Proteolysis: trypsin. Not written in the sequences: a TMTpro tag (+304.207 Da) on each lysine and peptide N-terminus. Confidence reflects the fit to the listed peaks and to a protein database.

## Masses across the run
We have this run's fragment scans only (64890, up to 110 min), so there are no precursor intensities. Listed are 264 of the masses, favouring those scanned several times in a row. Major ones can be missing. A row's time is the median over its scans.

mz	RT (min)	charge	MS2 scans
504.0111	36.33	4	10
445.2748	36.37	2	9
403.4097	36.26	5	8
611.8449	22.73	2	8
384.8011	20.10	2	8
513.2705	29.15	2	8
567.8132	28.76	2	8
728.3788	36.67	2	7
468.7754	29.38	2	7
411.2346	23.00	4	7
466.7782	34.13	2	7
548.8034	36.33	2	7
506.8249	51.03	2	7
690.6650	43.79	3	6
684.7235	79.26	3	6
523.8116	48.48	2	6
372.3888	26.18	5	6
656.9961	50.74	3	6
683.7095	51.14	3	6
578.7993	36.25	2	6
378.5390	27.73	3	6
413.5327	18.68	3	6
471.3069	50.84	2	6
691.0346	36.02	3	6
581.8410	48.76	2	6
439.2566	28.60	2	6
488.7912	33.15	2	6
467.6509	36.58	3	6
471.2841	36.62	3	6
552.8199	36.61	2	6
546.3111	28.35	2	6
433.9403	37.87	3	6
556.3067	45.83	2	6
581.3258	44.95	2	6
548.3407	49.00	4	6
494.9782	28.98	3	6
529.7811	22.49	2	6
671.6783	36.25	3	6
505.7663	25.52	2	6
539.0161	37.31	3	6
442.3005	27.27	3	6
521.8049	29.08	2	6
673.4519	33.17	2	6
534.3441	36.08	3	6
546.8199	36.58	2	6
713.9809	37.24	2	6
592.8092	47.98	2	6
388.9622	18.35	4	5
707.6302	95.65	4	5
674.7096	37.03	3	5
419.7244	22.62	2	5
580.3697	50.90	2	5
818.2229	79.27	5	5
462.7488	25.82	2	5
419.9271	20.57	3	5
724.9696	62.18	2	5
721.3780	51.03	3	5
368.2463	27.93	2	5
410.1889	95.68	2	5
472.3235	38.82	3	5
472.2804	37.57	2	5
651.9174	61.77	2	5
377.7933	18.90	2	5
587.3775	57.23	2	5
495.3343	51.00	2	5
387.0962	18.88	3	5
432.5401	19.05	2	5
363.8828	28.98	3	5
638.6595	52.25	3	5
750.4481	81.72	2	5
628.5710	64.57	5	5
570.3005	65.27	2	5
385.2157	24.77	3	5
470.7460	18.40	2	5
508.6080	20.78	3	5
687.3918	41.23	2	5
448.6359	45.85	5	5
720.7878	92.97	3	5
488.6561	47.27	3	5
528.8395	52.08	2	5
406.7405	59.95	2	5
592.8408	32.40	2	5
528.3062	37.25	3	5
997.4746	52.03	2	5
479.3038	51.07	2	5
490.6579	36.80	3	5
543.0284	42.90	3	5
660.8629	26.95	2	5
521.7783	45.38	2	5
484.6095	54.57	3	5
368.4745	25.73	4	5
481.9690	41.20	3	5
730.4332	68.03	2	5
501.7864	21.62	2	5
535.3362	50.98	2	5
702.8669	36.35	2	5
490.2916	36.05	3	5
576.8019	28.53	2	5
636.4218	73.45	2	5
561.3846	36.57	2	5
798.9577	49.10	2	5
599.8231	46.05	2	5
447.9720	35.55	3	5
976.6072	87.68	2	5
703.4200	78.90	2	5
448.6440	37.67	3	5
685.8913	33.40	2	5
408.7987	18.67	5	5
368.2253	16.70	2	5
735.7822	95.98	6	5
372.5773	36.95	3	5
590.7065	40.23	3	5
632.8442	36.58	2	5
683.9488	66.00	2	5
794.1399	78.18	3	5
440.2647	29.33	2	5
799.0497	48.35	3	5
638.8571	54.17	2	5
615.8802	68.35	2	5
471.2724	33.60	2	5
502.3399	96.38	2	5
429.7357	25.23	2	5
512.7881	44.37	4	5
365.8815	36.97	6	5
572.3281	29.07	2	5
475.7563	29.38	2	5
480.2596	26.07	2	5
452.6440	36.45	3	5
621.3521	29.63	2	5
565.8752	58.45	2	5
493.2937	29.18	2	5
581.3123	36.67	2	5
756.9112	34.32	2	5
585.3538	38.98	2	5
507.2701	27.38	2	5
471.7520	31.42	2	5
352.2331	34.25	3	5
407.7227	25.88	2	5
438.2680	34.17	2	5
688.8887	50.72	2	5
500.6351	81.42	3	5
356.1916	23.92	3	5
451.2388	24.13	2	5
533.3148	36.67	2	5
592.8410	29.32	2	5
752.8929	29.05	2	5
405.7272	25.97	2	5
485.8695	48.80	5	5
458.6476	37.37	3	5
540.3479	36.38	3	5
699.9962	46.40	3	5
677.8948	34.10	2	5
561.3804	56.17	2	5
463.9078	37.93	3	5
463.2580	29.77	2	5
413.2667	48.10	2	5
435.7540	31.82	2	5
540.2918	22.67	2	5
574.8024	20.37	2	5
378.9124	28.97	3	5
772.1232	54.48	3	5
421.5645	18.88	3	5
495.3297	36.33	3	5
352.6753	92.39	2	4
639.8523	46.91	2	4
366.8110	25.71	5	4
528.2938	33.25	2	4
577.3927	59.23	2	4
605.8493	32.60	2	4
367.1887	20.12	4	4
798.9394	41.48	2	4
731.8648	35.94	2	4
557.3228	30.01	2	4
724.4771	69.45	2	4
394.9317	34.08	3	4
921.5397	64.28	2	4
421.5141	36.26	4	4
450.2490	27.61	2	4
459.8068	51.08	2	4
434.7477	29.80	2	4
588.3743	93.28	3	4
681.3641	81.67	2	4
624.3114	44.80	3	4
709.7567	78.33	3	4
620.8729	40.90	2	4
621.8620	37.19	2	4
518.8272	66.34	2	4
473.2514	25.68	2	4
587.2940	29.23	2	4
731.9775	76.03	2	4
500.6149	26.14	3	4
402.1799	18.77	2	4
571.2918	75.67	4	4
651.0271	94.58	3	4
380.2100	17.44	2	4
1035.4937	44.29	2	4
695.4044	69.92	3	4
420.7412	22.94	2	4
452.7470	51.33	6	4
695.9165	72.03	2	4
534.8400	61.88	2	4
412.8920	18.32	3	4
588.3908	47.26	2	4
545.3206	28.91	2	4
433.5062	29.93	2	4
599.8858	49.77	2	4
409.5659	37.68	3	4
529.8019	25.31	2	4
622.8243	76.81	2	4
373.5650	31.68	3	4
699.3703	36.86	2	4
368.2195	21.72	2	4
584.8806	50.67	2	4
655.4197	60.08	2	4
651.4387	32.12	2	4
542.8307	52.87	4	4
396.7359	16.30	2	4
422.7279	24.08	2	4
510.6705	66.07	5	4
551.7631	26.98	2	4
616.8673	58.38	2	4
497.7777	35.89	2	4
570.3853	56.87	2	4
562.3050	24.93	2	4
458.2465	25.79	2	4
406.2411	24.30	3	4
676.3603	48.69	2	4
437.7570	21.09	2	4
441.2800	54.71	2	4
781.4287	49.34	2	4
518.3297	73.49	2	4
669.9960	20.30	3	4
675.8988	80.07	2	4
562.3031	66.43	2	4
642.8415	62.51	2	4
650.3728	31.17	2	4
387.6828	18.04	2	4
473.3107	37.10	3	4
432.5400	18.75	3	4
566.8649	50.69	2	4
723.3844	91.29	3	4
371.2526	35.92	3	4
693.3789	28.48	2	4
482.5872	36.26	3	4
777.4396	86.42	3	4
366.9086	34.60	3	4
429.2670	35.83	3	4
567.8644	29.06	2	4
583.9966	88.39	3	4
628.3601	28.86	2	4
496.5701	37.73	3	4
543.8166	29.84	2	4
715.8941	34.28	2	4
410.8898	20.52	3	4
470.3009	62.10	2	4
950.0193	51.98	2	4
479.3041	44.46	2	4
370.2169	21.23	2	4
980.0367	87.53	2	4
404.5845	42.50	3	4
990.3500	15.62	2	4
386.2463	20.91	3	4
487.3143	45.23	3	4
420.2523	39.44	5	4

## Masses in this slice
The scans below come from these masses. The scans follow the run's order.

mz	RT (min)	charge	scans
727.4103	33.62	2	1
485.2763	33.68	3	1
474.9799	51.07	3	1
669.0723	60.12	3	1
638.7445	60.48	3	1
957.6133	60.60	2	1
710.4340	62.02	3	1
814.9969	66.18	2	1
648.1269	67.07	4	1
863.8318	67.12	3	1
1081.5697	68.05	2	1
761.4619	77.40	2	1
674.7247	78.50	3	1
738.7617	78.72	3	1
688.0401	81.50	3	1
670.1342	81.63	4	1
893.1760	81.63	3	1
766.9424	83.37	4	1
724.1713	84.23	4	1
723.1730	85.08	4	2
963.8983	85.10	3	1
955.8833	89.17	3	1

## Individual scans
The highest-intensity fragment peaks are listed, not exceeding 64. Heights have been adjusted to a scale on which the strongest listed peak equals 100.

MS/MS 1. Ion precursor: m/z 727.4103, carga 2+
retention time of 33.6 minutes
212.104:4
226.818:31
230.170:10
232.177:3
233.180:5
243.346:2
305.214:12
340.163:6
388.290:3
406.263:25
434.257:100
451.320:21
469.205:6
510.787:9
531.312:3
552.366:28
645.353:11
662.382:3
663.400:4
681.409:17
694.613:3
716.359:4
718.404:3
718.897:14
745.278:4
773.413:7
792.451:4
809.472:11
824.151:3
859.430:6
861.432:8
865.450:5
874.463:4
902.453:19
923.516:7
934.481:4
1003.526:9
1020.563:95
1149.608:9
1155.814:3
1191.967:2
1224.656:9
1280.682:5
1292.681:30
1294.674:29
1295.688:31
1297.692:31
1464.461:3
Putative peptide: EPNQETK
Match confidence: very high, 99%
Could also be: none found
Identified fragments: 434.257: b1; 1020.563: y6; 552.366: y2; 406.263: a1; 451.320: y1; 902.453: b5; 681.409: y3; 718.897: precursor-NH3++; 305.214: whole tag; 809.472: y4; 645.353: b3; 510.787: y6++; 1003.526: y6-NH3; 773.413: b4; 923.516: y5; 469.205: internal-PNQE; 340.163: internal-PNQ; 212.104: internal-PN; 874.463: a5; 792.451: y4-NH3; 663.400: y3-H2O; 718.404: precursor-H2O++; 531.312: b2

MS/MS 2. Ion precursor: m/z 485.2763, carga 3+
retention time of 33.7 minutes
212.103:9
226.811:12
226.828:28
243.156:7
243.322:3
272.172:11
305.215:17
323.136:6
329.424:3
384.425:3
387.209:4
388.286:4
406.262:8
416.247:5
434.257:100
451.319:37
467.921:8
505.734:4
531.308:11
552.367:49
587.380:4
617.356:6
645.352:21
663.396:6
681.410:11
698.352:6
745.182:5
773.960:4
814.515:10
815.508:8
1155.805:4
The same neutral mass as scan 1, at another charge and at about the same time. Recurring here: that scan's b1, b2, b3, y1, y2 and y3.
Putative peptide: EPNQETK
Match confidence: very high, 99%
Could also be: none found
Identified fragments: 434.257: b1; 552.367: y2; 451.319: y1; 645.352: b3; 305.215: whole tag; 681.410: y3; 531.308: b2; 212.103: internal-PN; 406.262: a1; 663.396: y3-H2O; 617.356: a3

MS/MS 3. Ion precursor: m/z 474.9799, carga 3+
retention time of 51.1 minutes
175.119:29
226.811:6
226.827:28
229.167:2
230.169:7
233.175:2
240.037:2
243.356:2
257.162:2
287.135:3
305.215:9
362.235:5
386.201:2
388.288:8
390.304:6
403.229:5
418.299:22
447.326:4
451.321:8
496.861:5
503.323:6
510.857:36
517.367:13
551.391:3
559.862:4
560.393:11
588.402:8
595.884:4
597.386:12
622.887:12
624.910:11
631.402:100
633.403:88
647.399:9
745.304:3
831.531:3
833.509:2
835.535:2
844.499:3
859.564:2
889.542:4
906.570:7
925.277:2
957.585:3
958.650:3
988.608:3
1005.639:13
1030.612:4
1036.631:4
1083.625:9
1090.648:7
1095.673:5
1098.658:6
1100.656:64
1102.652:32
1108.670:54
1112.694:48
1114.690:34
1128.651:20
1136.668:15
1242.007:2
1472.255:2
Putative peptide: IVAKVER
Match confidence: very high, 99%
Could also be: none found
Identified fragments: 510.857: b4++; 175.119: y1; 418.299: b1; 517.367: b2; 1005.639: y6; 624.910: b6++; 560.393: b5++; 305.215: whole tag; 588.402: b3; 906.570: y5; 503.323: y6++; 390.304: a1; 403.229: y3; 889.542: y5-NH3; 988.608: y6-NH3; 551.391: b5-H2O++; 287.135: y2-NH3; 835.535: y4; 386.201: y3-NH3

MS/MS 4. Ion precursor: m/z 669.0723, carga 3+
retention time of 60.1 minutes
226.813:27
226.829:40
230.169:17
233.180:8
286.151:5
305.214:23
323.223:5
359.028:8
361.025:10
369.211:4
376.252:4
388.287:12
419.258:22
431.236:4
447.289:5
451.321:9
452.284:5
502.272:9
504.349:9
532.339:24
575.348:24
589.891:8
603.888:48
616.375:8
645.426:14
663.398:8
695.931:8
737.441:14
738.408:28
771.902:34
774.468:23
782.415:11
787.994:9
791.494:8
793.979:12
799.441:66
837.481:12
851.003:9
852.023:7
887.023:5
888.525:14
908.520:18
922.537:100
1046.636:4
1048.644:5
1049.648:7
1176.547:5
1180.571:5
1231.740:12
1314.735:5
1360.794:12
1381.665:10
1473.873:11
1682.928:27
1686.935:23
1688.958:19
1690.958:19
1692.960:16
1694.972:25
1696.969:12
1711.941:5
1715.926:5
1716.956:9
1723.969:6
Putative peptide: NILEKPSLAQQR
Match confidence: very high, 99%
Could also be: none found
Identified fragments: 799.441: y7; 603.888: b5++; 532.339: b2; 305.214: whole tag; 774.468: b4; 419.258: b1; 737.441: y10++; 645.426: b3; 1360.794: y9; 1231.740: y8; 793.979: y11++; 1473.873: y10; 782.415: y7-NH3; 787.994: b9++; 502.272: y4; 504.349: a2; 695.931: b7++; 663.398: precursor-NH3+++; 616.375: y8++; 852.023: b10++; 286.151: y2-NH3; 431.236: y3; 369.211: internal-PSLA

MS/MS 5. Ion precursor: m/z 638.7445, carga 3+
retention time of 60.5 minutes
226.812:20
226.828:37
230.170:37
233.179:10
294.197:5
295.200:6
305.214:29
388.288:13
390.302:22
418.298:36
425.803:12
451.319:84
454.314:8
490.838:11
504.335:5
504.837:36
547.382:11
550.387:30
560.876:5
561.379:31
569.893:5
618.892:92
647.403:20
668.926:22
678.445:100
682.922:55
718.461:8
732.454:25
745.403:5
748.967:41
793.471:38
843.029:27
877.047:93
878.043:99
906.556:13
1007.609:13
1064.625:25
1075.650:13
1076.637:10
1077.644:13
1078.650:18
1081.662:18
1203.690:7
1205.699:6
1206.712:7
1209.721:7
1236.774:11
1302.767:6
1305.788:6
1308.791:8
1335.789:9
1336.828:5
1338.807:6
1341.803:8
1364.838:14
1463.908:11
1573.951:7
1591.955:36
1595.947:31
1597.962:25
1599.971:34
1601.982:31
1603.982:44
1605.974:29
Putative peptide: IKGTLDGAVK
Match confidence: very high, 99%
Could also be: none found
Identified fragments: 678.445: y4; 618.892: b6++; 451.319: y1; 682.922: b8++; 748.967: y9++; 793.471: y5; 504.837: b4++; 418.298: b1; 561.379: b5++; 550.387: y2; 305.214: whole tag; 732.454: b9++; 1064.625: y8; 390.302: a1; 647.403: b7++; 1364.838: b8; 1007.609: y7; 906.556: y6; 425.803: b2++; 1236.774: b6; 1463.908: b9; 454.314: b3++

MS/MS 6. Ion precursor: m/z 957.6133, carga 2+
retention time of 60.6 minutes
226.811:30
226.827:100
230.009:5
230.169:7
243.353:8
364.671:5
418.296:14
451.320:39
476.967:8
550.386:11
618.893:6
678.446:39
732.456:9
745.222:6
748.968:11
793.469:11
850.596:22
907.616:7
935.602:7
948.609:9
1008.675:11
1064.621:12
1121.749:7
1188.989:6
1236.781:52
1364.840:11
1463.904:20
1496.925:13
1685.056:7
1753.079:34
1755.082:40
Same neutral mass as scan 5, in a different charge state and at about the same time. Shared peaks include that scan's b9, b9++, y1, y2, y4, y5, y8 and y9++.
Putative peptide: IKGTLDGAVK
Match confidence: very high, 99%
Could also be: none found
Identified fragments: 1236.781: b6; 451.320: y1; 678.446: y4; 850.596: b2; 1463.904: b9; 418.296: b1; 1496.925: y9; 1064.621: y8; 1008.675: b4; 550.386: y2; 1364.840: b8; 748.968: y9++; 793.469: y5; 948.609: precursor-H2O++; 732.456: b9++; 907.616: b3; 1121.749: b5; 618.893: b6++

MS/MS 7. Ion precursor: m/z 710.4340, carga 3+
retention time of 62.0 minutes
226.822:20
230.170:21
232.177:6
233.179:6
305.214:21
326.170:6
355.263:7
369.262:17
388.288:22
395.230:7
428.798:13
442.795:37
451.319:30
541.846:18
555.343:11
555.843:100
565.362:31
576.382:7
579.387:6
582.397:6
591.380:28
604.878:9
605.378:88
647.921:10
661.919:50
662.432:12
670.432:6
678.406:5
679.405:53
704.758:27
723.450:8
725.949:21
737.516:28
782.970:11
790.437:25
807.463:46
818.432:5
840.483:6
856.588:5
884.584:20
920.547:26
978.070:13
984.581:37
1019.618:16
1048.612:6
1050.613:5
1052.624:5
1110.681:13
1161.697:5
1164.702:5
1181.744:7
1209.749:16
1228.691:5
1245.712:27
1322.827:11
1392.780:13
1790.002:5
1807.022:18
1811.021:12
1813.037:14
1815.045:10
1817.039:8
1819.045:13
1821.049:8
Putative peptide: KFPEVIQNNK
Match confidence: very high, 99%
Could also be: none found
Identified fragments: 555.843: b4++; 605.378: b5++; 679.405: y3; 661.919: b6++; 807.463: y4; 442.795: b2++; 565.362: y2; 451.319: y1; 737.516: b1; 704.758: precursor-NH3+++; 1245.712: y8; 920.547: y5; 790.437: y4-NH3; 725.949: b7++; 305.214: whole tag; 884.584: b2; 369.262: b1++; 1209.749: b5; 1019.618: y6; 1110.681: b4; 1392.780: y9; 782.970: b8++; 1322.827: b6; 326.170: internal-PEV; 856.588: a2; 1228.691: y8-NH3

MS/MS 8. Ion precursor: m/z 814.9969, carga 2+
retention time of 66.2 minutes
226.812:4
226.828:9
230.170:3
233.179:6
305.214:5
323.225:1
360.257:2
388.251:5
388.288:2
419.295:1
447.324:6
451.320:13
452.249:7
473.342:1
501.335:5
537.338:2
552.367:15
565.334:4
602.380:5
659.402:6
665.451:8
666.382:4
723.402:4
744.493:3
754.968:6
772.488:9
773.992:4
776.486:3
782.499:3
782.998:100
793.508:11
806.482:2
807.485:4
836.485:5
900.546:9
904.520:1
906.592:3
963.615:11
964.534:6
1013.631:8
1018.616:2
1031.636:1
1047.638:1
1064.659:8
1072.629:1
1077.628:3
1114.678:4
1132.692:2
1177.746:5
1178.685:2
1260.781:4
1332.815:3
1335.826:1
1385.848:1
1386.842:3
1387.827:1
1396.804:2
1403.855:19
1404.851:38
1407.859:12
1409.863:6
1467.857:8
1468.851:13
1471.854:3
Putative peptide: M(+15.99)ITGIQITK
Match confidence: very high, 99%
Could also be: none found
Identified fragments: 782.998: precursor-CH4SO++; 552.367: y2; 451.320: y1; 793.508: y4; 963.615: y6; 772.488: b5-CH4SO; 900.546: b6-CH4SO; 665.451: y3; 1013.631: b7-CH4SO; 1064.659: y7; 452.249: b1; 659.402: b4-CH4SO; 388.251: y4-H2O++; 602.380: b3-CH4SO; 501.335: b2-CH4SO; 305.214: whole tag; 1177.746: y8; 836.485: b5; 666.382: b3; 565.334: b2; 1114.678: b8-CH4SO; 723.402: b4; 1077.628: b7; 776.486: y4-NH3; 906.592: y5; 1178.685: b8; 806.482: precursor-NH3++; 537.338: a2; 1047.638: y7-NH3

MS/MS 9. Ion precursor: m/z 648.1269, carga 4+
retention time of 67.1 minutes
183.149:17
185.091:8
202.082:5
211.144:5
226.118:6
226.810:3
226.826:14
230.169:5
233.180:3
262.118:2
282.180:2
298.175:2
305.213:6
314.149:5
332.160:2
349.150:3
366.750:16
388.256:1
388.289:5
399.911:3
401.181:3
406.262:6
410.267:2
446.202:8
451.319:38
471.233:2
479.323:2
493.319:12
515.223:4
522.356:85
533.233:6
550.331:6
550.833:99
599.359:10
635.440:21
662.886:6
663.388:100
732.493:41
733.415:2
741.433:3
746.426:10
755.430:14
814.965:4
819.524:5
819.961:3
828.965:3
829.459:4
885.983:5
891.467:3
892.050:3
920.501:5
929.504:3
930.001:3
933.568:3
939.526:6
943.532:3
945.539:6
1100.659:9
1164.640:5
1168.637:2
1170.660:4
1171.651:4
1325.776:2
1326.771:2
Putative peptide: TFKDPQPSFNSPIAK
Match confidence: very high, 99%
Could also be: none found
Identified fragments: 663.388: b6++; 550.833: b4++; 522.356: y2; 732.493: y4; 451.319: y1; 635.440: y3; 183.149: internal-PI-CO; 366.750: y4++; 755.430: b8++; 493.319: b3++; 599.359: b5++; 746.426: b8-H2O++; 1100.659: b4; 185.091: internal-PS; 446.202: internal-PSFN; 406.262: b1; 305.213: whole tag; 226.118: internal-PQ; 533.233: internal-PSFNS; 920.501: b11-H2O++; 885.983: b10++; 819.524: y5; 202.082: internal-NS; 211.144: internal-PI; 314.149: internal-PSF-H2O; 829.459: b9++ isotope; 930.001: b11++ isotope; 828.965: b9++; 349.150: internal-SFN; 819.961: b9-H2O++; 933.568: y6; 929.504: b11++; 282.180: internal-PIA; 262.118: internal-FN; 410.267: y5++; 332.160: internal-PSF; 1326.771: b6 isotope; 298.175: internal-SPI; 1325.776: b6

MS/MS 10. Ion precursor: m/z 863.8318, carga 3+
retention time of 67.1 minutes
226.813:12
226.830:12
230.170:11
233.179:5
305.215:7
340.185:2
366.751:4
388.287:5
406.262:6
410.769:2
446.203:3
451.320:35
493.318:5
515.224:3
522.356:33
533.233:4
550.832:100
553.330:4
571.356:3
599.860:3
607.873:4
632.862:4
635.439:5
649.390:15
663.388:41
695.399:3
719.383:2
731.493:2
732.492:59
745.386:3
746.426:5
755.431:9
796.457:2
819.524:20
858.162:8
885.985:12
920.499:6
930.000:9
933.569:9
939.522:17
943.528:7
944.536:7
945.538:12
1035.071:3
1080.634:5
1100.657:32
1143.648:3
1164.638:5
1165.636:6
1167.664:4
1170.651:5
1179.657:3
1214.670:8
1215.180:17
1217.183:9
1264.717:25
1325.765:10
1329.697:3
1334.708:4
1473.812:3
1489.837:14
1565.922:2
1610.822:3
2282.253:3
The same neutral mass as scan 9, in a different charge state and at about the same time. The peaks in common include that scan's b10++, y1, y2, y3, y4, y4++, y5 and y6.
Putative peptide: TFKDPQPSFNSPIAK
Match confidence: very high, 99%
Could also be: none found
Identified fragments: 550.832: b4++; 732.492: y4; 663.388: b6++; 451.320: y1; 522.356: y2; 1100.657: b4; 1264.717: y9; 819.524: y5; 1489.837: y11; 885.985: b10++; 1325.765: b6; 933.569: y6; 755.431: b8++; 858.162: precursor-NH3+++; 305.215: whole tag; 920.499: b11-H2O++; 406.262: b1; 493.318: b3++; 635.439: y3; 746.426: b8-H2O++; 1080.634: y7; 632.862: y9++; 553.330: b2; 533.233: internal-PSFNS; 366.751: y4++; 1167.664: y8; 446.203: internal-PSFN; 695.399: internal-FKD

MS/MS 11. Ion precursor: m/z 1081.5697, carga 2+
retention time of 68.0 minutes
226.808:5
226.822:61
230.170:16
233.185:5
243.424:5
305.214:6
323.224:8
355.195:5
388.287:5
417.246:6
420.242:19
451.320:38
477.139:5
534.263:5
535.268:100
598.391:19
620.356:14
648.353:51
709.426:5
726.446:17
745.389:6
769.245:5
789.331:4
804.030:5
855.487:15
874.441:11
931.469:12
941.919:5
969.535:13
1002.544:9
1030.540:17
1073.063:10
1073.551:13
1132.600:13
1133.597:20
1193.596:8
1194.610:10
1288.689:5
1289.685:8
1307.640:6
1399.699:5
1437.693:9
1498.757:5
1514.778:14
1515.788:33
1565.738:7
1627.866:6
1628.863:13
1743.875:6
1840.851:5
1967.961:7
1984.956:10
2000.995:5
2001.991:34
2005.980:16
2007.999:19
Putative peptide: DDLPEGVYNEQFK
Match confidence: very high, 99%
Could also be: none found
Identified fragments: 535.268: b2; 648.353: b3; 451.320: y1; 598.391: y2; 420.242: b1; 726.446: y3; 1030.540: b7; 855.487: y4; 620.356: a3; 1514.778: y10; 1132.600: y6; 969.535: y5; 931.469: b6; 874.441: b5; 1073.063: precursor-NH3++; 1194.610: b8 isotope; 1002.544: a7; 1193.596: b8; 1289.685: y8 isotope; 1627.866: y11; 305.214: whole tag; 1307.640: b9; 1288.689: y8; 709.426: y3-NH3

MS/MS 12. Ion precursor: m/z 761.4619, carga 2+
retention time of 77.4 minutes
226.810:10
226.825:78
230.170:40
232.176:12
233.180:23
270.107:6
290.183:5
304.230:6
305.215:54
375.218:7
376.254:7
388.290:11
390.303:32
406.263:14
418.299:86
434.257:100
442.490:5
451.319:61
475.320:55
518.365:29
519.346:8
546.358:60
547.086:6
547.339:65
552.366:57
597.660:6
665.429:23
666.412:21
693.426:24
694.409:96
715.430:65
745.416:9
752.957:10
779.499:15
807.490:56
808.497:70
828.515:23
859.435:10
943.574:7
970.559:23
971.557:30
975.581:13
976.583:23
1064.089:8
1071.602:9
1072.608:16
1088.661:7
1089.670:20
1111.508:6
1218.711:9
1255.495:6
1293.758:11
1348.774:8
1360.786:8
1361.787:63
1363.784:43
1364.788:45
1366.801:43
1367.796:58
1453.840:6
Putative peptide: ELFIYTK
Match confidence: very high, 99%
Could also be: none found
Identified fragments: 434.257: b1; 694.409: b3; 547.339: b2; 715.430: y3; 451.319: y1; 552.366: y2; 807.490: b4; 305.215: whole tag; 970.559: b5; 828.515: y4; 666.412: a3; 779.499: a4; 406.263: a1; 975.581: y5; 1071.602: b6; 519.346: a2; 1088.661: y6

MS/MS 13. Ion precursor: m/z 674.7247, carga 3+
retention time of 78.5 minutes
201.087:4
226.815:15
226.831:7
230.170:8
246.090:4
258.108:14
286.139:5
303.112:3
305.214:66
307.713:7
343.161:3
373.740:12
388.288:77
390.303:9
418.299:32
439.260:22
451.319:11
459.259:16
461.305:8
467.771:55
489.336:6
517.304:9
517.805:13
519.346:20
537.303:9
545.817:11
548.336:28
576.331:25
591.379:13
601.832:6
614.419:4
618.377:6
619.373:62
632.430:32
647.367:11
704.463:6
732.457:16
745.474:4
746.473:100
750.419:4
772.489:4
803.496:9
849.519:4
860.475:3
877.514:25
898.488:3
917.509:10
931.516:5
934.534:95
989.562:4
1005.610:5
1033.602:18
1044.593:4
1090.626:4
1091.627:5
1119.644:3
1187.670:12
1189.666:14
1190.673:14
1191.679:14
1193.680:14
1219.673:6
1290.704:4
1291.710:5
Putative peptide: ITLNMGVGEAIAD(-18.01)K
Match confidence: high, 90%
Could also be: none found
Identified fragments: 746.473: b4; 934.534: b6; 305.214: whole tag; 619.373: y3; 418.299: b1; 632.430: b3; 548.336: y2; 877.514: b5; 519.346: b2; 1033.602: b7; 732.457: y4; 1191.679: a9; 258.108: internal-GEA; 451.319: y1; 917.509: b6-NH3; 390.303: a1; 803.496: y5; 1219.673: b9; 1005.610: a7; 1291.710: b10 isotope; 286.139: internal-VGE; 1091.627: b8 isotope; 614.419: b3-H2O; 989.562: y7; 849.519: a5; 1090.626: b8; 201.087: internal-EA; 246.090: internal-NM; 1290.704: b10; 343.161: internal-GVGE; 303.112: internal-NMG

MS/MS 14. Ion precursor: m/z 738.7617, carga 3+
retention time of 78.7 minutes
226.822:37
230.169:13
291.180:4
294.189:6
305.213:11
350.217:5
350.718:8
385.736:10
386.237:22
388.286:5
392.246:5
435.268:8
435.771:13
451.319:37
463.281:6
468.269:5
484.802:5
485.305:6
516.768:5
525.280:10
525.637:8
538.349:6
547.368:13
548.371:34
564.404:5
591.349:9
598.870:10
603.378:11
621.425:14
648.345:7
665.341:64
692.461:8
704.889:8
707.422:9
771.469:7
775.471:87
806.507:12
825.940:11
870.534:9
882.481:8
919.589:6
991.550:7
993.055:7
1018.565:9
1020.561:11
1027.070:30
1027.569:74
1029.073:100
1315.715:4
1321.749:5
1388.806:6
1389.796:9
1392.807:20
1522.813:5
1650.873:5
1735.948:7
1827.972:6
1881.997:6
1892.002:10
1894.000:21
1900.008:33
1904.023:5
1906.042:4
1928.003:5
Putative peptide: SASDIRDVFINAGIK
Match confidence: very high, 99%
Could also be: none found
Identified fragments: 775.471: y11++; 665.341: b4; 451.319: y1; 621.425: y3; 806.507: y5; 305.213: whole tag; 825.940: b13++; 525.280: b7++; 704.889: b10++; 882.481: b14++; 692.461: y4; 648.345: b9++; 919.589: y6; 463.281: b2; 564.404: y2; 392.246: b1; 516.768: b7-NH3++; 1522.813: b11; 1650.873: b13

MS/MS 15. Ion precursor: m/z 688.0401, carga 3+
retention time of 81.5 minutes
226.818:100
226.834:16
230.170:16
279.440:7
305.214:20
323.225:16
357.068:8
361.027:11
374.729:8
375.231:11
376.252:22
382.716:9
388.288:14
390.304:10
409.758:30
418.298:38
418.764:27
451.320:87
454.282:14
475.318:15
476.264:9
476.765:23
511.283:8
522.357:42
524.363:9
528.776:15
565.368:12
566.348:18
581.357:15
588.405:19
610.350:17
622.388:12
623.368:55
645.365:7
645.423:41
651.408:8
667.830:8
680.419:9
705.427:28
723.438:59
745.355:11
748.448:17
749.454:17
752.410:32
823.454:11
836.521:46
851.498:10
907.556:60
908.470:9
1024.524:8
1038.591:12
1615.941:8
Putative peptide: LFGTLAMNSAEGDK
Match confidence: very high, 99%
Could also be: none found
Identified fragments: 451.320: y1; 907.556: b6; 723.438: b4; 623.368: y3; 836.521: b5; 418.298: b1; 752.410: y4; 705.427: b4-H2O; 305.214: whole tag; 566.348: y2; 1038.591: b7; 622.388: b3; 565.368: b2; 823.454: y5; 390.304: a1; 1024.524: y7

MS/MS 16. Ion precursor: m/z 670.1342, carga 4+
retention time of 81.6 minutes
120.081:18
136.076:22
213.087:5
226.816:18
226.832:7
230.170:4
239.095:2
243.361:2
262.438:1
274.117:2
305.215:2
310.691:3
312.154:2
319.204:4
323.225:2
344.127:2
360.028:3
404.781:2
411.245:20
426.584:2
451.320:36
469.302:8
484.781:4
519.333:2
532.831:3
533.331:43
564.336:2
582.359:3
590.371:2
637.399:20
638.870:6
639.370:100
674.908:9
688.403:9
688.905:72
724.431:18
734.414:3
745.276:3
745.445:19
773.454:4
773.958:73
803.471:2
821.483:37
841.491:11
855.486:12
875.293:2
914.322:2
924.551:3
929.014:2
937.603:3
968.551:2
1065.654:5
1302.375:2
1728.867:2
Putative peptide: KAEQPDVIGYFPSWK
Match confidence: very high, 99%
Could also be: none found
Identified fragments: 639.370: b6++; 773.958: b9++; 688.905: b7++; 533.331: b4++; 821.483: y4; 451.320: y1; 136.076: imm Y; 637.399: y2; 411.245: y4++; 745.445: b8++; 724.431: y3; 120.081: imm F; 855.486: b10++; 469.302: b3++; 1065.654: b4; 213.087: internal-PD; 484.781: y5++; 319.204: y2++; 937.603: b3; 310.691: y2-NH3++; 305.215: whole tag; 274.117: internal-SW; 803.471: y4-H2O; 312.154: internal-PDV; 404.781: b2++; 968.551: y5

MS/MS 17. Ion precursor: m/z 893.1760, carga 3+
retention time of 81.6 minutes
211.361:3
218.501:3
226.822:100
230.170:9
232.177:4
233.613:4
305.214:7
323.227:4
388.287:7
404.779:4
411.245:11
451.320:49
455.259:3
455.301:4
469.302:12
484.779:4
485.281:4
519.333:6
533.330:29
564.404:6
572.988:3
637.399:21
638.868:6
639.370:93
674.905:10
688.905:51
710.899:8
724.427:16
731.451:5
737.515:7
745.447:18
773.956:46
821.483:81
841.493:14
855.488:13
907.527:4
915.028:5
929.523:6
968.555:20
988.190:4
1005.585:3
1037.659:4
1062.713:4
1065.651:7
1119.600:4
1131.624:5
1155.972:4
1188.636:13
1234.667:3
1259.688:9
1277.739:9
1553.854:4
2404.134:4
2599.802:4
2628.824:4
The same neutral mass as scan 16, in a different charge state and at about the same time. Recurring here: scan 16's b10++, y1, y2, y3, y4, y4++, y5 and y5++.
Putative peptide: KAEQPDVIGYFPSWK
Match confidence: very high, 99%
Could also be: none found
Identified fragments: 639.370: b6++; 821.483: y4; 688.905: b7++; 451.320: y1; 773.956: b9++; 533.330: b4++; 637.399: y2; 968.555: y5; 745.447: b8++; 724.427: y3; 1188.636: y7; 855.488: b10++; 469.302: b3++; 411.245: y4++; 1277.739: b6; 305.214: whole tag; 1065.651: b4; 737.515: b1; 1131.624: y6; 485.281: y5++ isotope; 404.779: b2++; 1037.659: a4; 484.779: y5++

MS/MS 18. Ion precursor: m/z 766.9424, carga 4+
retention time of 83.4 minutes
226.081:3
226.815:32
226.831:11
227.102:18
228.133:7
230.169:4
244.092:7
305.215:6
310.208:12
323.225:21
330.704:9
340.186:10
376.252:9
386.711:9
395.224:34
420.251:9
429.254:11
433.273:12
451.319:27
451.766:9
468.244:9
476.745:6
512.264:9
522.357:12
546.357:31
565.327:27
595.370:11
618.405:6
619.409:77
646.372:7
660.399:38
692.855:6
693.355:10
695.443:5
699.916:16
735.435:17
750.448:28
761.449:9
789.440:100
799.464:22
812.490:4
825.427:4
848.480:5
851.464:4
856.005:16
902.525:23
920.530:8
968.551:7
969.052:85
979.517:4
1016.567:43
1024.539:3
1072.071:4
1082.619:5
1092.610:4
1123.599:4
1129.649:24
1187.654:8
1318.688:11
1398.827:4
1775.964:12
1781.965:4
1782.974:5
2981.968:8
Putative peptide: no confident match

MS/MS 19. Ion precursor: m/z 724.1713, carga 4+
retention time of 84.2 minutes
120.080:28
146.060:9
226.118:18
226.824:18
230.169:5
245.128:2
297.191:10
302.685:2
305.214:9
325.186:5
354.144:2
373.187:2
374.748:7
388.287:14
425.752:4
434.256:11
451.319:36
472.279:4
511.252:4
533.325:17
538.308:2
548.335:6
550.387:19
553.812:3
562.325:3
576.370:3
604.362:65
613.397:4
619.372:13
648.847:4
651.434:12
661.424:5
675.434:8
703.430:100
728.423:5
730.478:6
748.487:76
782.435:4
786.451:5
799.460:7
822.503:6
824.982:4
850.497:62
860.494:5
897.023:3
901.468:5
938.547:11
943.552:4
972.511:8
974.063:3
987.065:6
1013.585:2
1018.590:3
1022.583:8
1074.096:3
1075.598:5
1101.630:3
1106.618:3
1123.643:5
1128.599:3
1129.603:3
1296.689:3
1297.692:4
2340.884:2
Putative peptide: EVAVFPAGVADKYW(+3.99)PTVK
Match confidence: high, 90%
Could also be: none found
Identified fragments: 703.430: b4; 748.487: y4; 604.362: b3; 850.497: b5; 451.319: y1; 120.080: imm F; 550.387: y2; 226.118: internal-PAG; 533.325: b2; 619.372: internal-ADK; 651.434: y3; 434.256: b1; 305.214: whole tag; 1022.583: y13++; 675.434: a4; 374.748: y4++; 822.503: a5; 548.335: internal-DK; 730.478: y4-H2O; 901.468: internal-DKYW(+3.99); 860.494: y9++; 325.186: internal-PAGV; 786.451: internal-KYW(+3.99); 782.435: internal-ADKY; 511.252: internal-PAGVAD; 824.982: y8++; 974.063: y12++; 576.370: a3; 897.023: b12++; 1101.630: y6; 1018.590: b7; 373.187: internal-FPAG; 354.144: internal-YW(+3.99); 245.128: internal-FP; 1013.585: y13-H2O++

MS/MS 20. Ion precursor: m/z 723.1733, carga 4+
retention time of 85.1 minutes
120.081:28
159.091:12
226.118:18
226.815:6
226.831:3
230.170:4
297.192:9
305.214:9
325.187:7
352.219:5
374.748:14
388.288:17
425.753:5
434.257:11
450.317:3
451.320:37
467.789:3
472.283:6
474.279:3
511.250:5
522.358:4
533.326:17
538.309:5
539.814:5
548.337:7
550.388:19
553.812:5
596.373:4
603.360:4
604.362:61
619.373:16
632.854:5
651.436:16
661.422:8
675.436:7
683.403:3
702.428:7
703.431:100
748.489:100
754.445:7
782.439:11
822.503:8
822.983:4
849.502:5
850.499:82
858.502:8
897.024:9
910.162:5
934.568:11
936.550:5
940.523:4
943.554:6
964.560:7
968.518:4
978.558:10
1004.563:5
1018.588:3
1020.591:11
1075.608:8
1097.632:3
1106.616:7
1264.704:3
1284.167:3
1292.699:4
Compared with scan 19, this peptide measures about 3.99 Da lighter. Shared peaks include that scan's b5, b7, b12++, y1, y2, y3, y4 and y4++. Shifted by that mass, divided by the ion's charge: that scan's y6 to 1097.632, y8++ to 822.983, y9++ to 858.502, y13++ to 1020.591.
Putative peptide: EVAVFPAGVADKYWPTVK
Match confidence: very high, 99%
Could also be: none found
Identified fragments: 703.431: b4; 748.489: y4; 850.499: b5; 604.362: b3; 451.320: y1; 120.081: imm F; 550.388: y2; 226.118: internal-PAG; 533.326: b2; 619.373: internal-ADK; 651.436: y3; 374.748: y4++; 159.091: imm W; 934.568: y5; 782.439: internal-ADKY; 434.257: b1; 1020.591: y13++; 978.558: b13++; 305.214: whole tag; 897.024: b12++; 822.503: a5; 858.502: y9++; 1075.608: b8; 325.187: internal-PAGV; 675.436: a4; 548.337: internal-DK; 849.502: y9-H2O++; 511.250: internal-PAGVAD; 936.550: y11++; 596.373: internal-KY; 822.983: y8++; 1018.588: b7; 1097.632: y6; 467.789: y5++

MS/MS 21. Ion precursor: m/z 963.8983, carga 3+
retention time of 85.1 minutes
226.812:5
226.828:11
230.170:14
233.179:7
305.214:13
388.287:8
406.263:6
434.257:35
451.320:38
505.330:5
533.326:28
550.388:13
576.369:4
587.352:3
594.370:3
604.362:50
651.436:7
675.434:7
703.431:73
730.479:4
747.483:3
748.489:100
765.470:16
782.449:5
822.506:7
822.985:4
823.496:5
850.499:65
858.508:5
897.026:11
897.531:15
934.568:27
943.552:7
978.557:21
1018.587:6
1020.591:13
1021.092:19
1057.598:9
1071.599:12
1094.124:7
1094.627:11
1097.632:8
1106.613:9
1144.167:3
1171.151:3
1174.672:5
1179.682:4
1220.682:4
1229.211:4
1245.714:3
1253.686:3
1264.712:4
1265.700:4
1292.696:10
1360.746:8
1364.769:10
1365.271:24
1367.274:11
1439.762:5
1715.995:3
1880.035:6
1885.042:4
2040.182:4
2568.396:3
Same neutral mass as scan 20, in a different charge state and at about the same time. The peaks in common include scan 20's y2, y3, y4, y5, y6, y8++, y9++ and y13++.
Putative peptide: EVAVFPAGVADKYWPTVK
Match confidence: very high, 99%
Could also be: none found
Identified fragments: 748.489: y4; 703.431: b4; 850.499: b5; 604.362: b3; 451.320: y1; 434.257: b1; 533.326: b2; 934.568: y5; 978.557: b13++; 1021.092: y13++ isotope; 765.470: y7++; 897.531: b12++ isotope; 1020.591: y13++; 305.214: whole tag; 550.388: y2; 1071.599: b14++; 1094.627: y14++ isotope; 897.026: b12++; 1057.598: b8-H2O; 1097.632: y6; 1360.746: b11; 822.506: a5; 1094.124: y14++; 651.436: y3; 675.434: a4; 1018.587: b7; 406.263: a1; 858.508: y9++; 782.449: internal-KYW; 1174.672: b9; 505.330: a2; 576.369: a3; 822.985: y8++; 2040.182: y13; 730.479: y4-H2O; 1715.995: y9; 1245.714: b10

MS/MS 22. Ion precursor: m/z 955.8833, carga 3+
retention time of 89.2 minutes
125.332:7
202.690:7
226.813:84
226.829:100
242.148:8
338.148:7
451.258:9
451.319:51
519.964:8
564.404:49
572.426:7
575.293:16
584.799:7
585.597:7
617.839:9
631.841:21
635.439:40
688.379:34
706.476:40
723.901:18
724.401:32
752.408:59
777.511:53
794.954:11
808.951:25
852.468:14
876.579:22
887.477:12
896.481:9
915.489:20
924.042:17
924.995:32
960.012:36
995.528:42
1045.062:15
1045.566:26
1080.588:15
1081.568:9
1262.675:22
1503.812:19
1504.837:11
Putative peptide: RLMEEEGILAGISSGAAVAAALK
Match confidence: very high, 99%
Could also be: none found
Identified fragments: 752.408: b11++; 777.511: y5; 451.319: y1; 564.404: y2; 995.528: b17++; 635.439: y3; 706.476: y4; 960.012: b16++; 688.379: b9++; 1045.566: b18++ isotope; 808.951: b12++; 1262.675: b8; 876.579: y6; 631.841: b8++; 915.489: b15-H2O++; 1503.812: b11; 723.901: b10++; 575.293: b7++; 1045.062: b18++; 1080.588: b19++; 852.468: b13++; 887.477: b14-NH3++; 242.148: internal-LAG

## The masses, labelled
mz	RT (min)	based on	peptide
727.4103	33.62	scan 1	EPNQETK
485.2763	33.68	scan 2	EPNQETK
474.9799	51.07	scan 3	IVAKVER
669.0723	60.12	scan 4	NILEKPSLAQQR
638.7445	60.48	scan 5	IKGTLDGAVK
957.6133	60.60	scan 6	IKGTLDGAVK
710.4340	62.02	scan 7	KFPEVIQNNK
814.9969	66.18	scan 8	M(+15.99)ITGIQITK
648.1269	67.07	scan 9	TFKDPQPSFNSPIAK
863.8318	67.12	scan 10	TFKDPQPSFNSPIAK
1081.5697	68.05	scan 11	DDLPEGVYNEQFK
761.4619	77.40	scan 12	ELFIYTK
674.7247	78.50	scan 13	ITLNMGVGEAIAD(-18.01)K
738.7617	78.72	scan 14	SASDIRDVFINAGIK
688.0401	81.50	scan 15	LFGTLAMNSAEGDK
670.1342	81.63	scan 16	KAEQPDVIGYFPSWK
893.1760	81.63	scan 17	KAEQPDVIGYFPSWK
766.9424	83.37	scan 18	unassigned
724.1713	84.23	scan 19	EVAVFPAGVADKYW(+3.99)PTVK
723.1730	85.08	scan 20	EVAVFPAGVADKYWPTVK
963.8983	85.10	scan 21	EVAVFPAGVADKYWPTVK
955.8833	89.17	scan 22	RLMEEEGILAGISSGAAVAAALK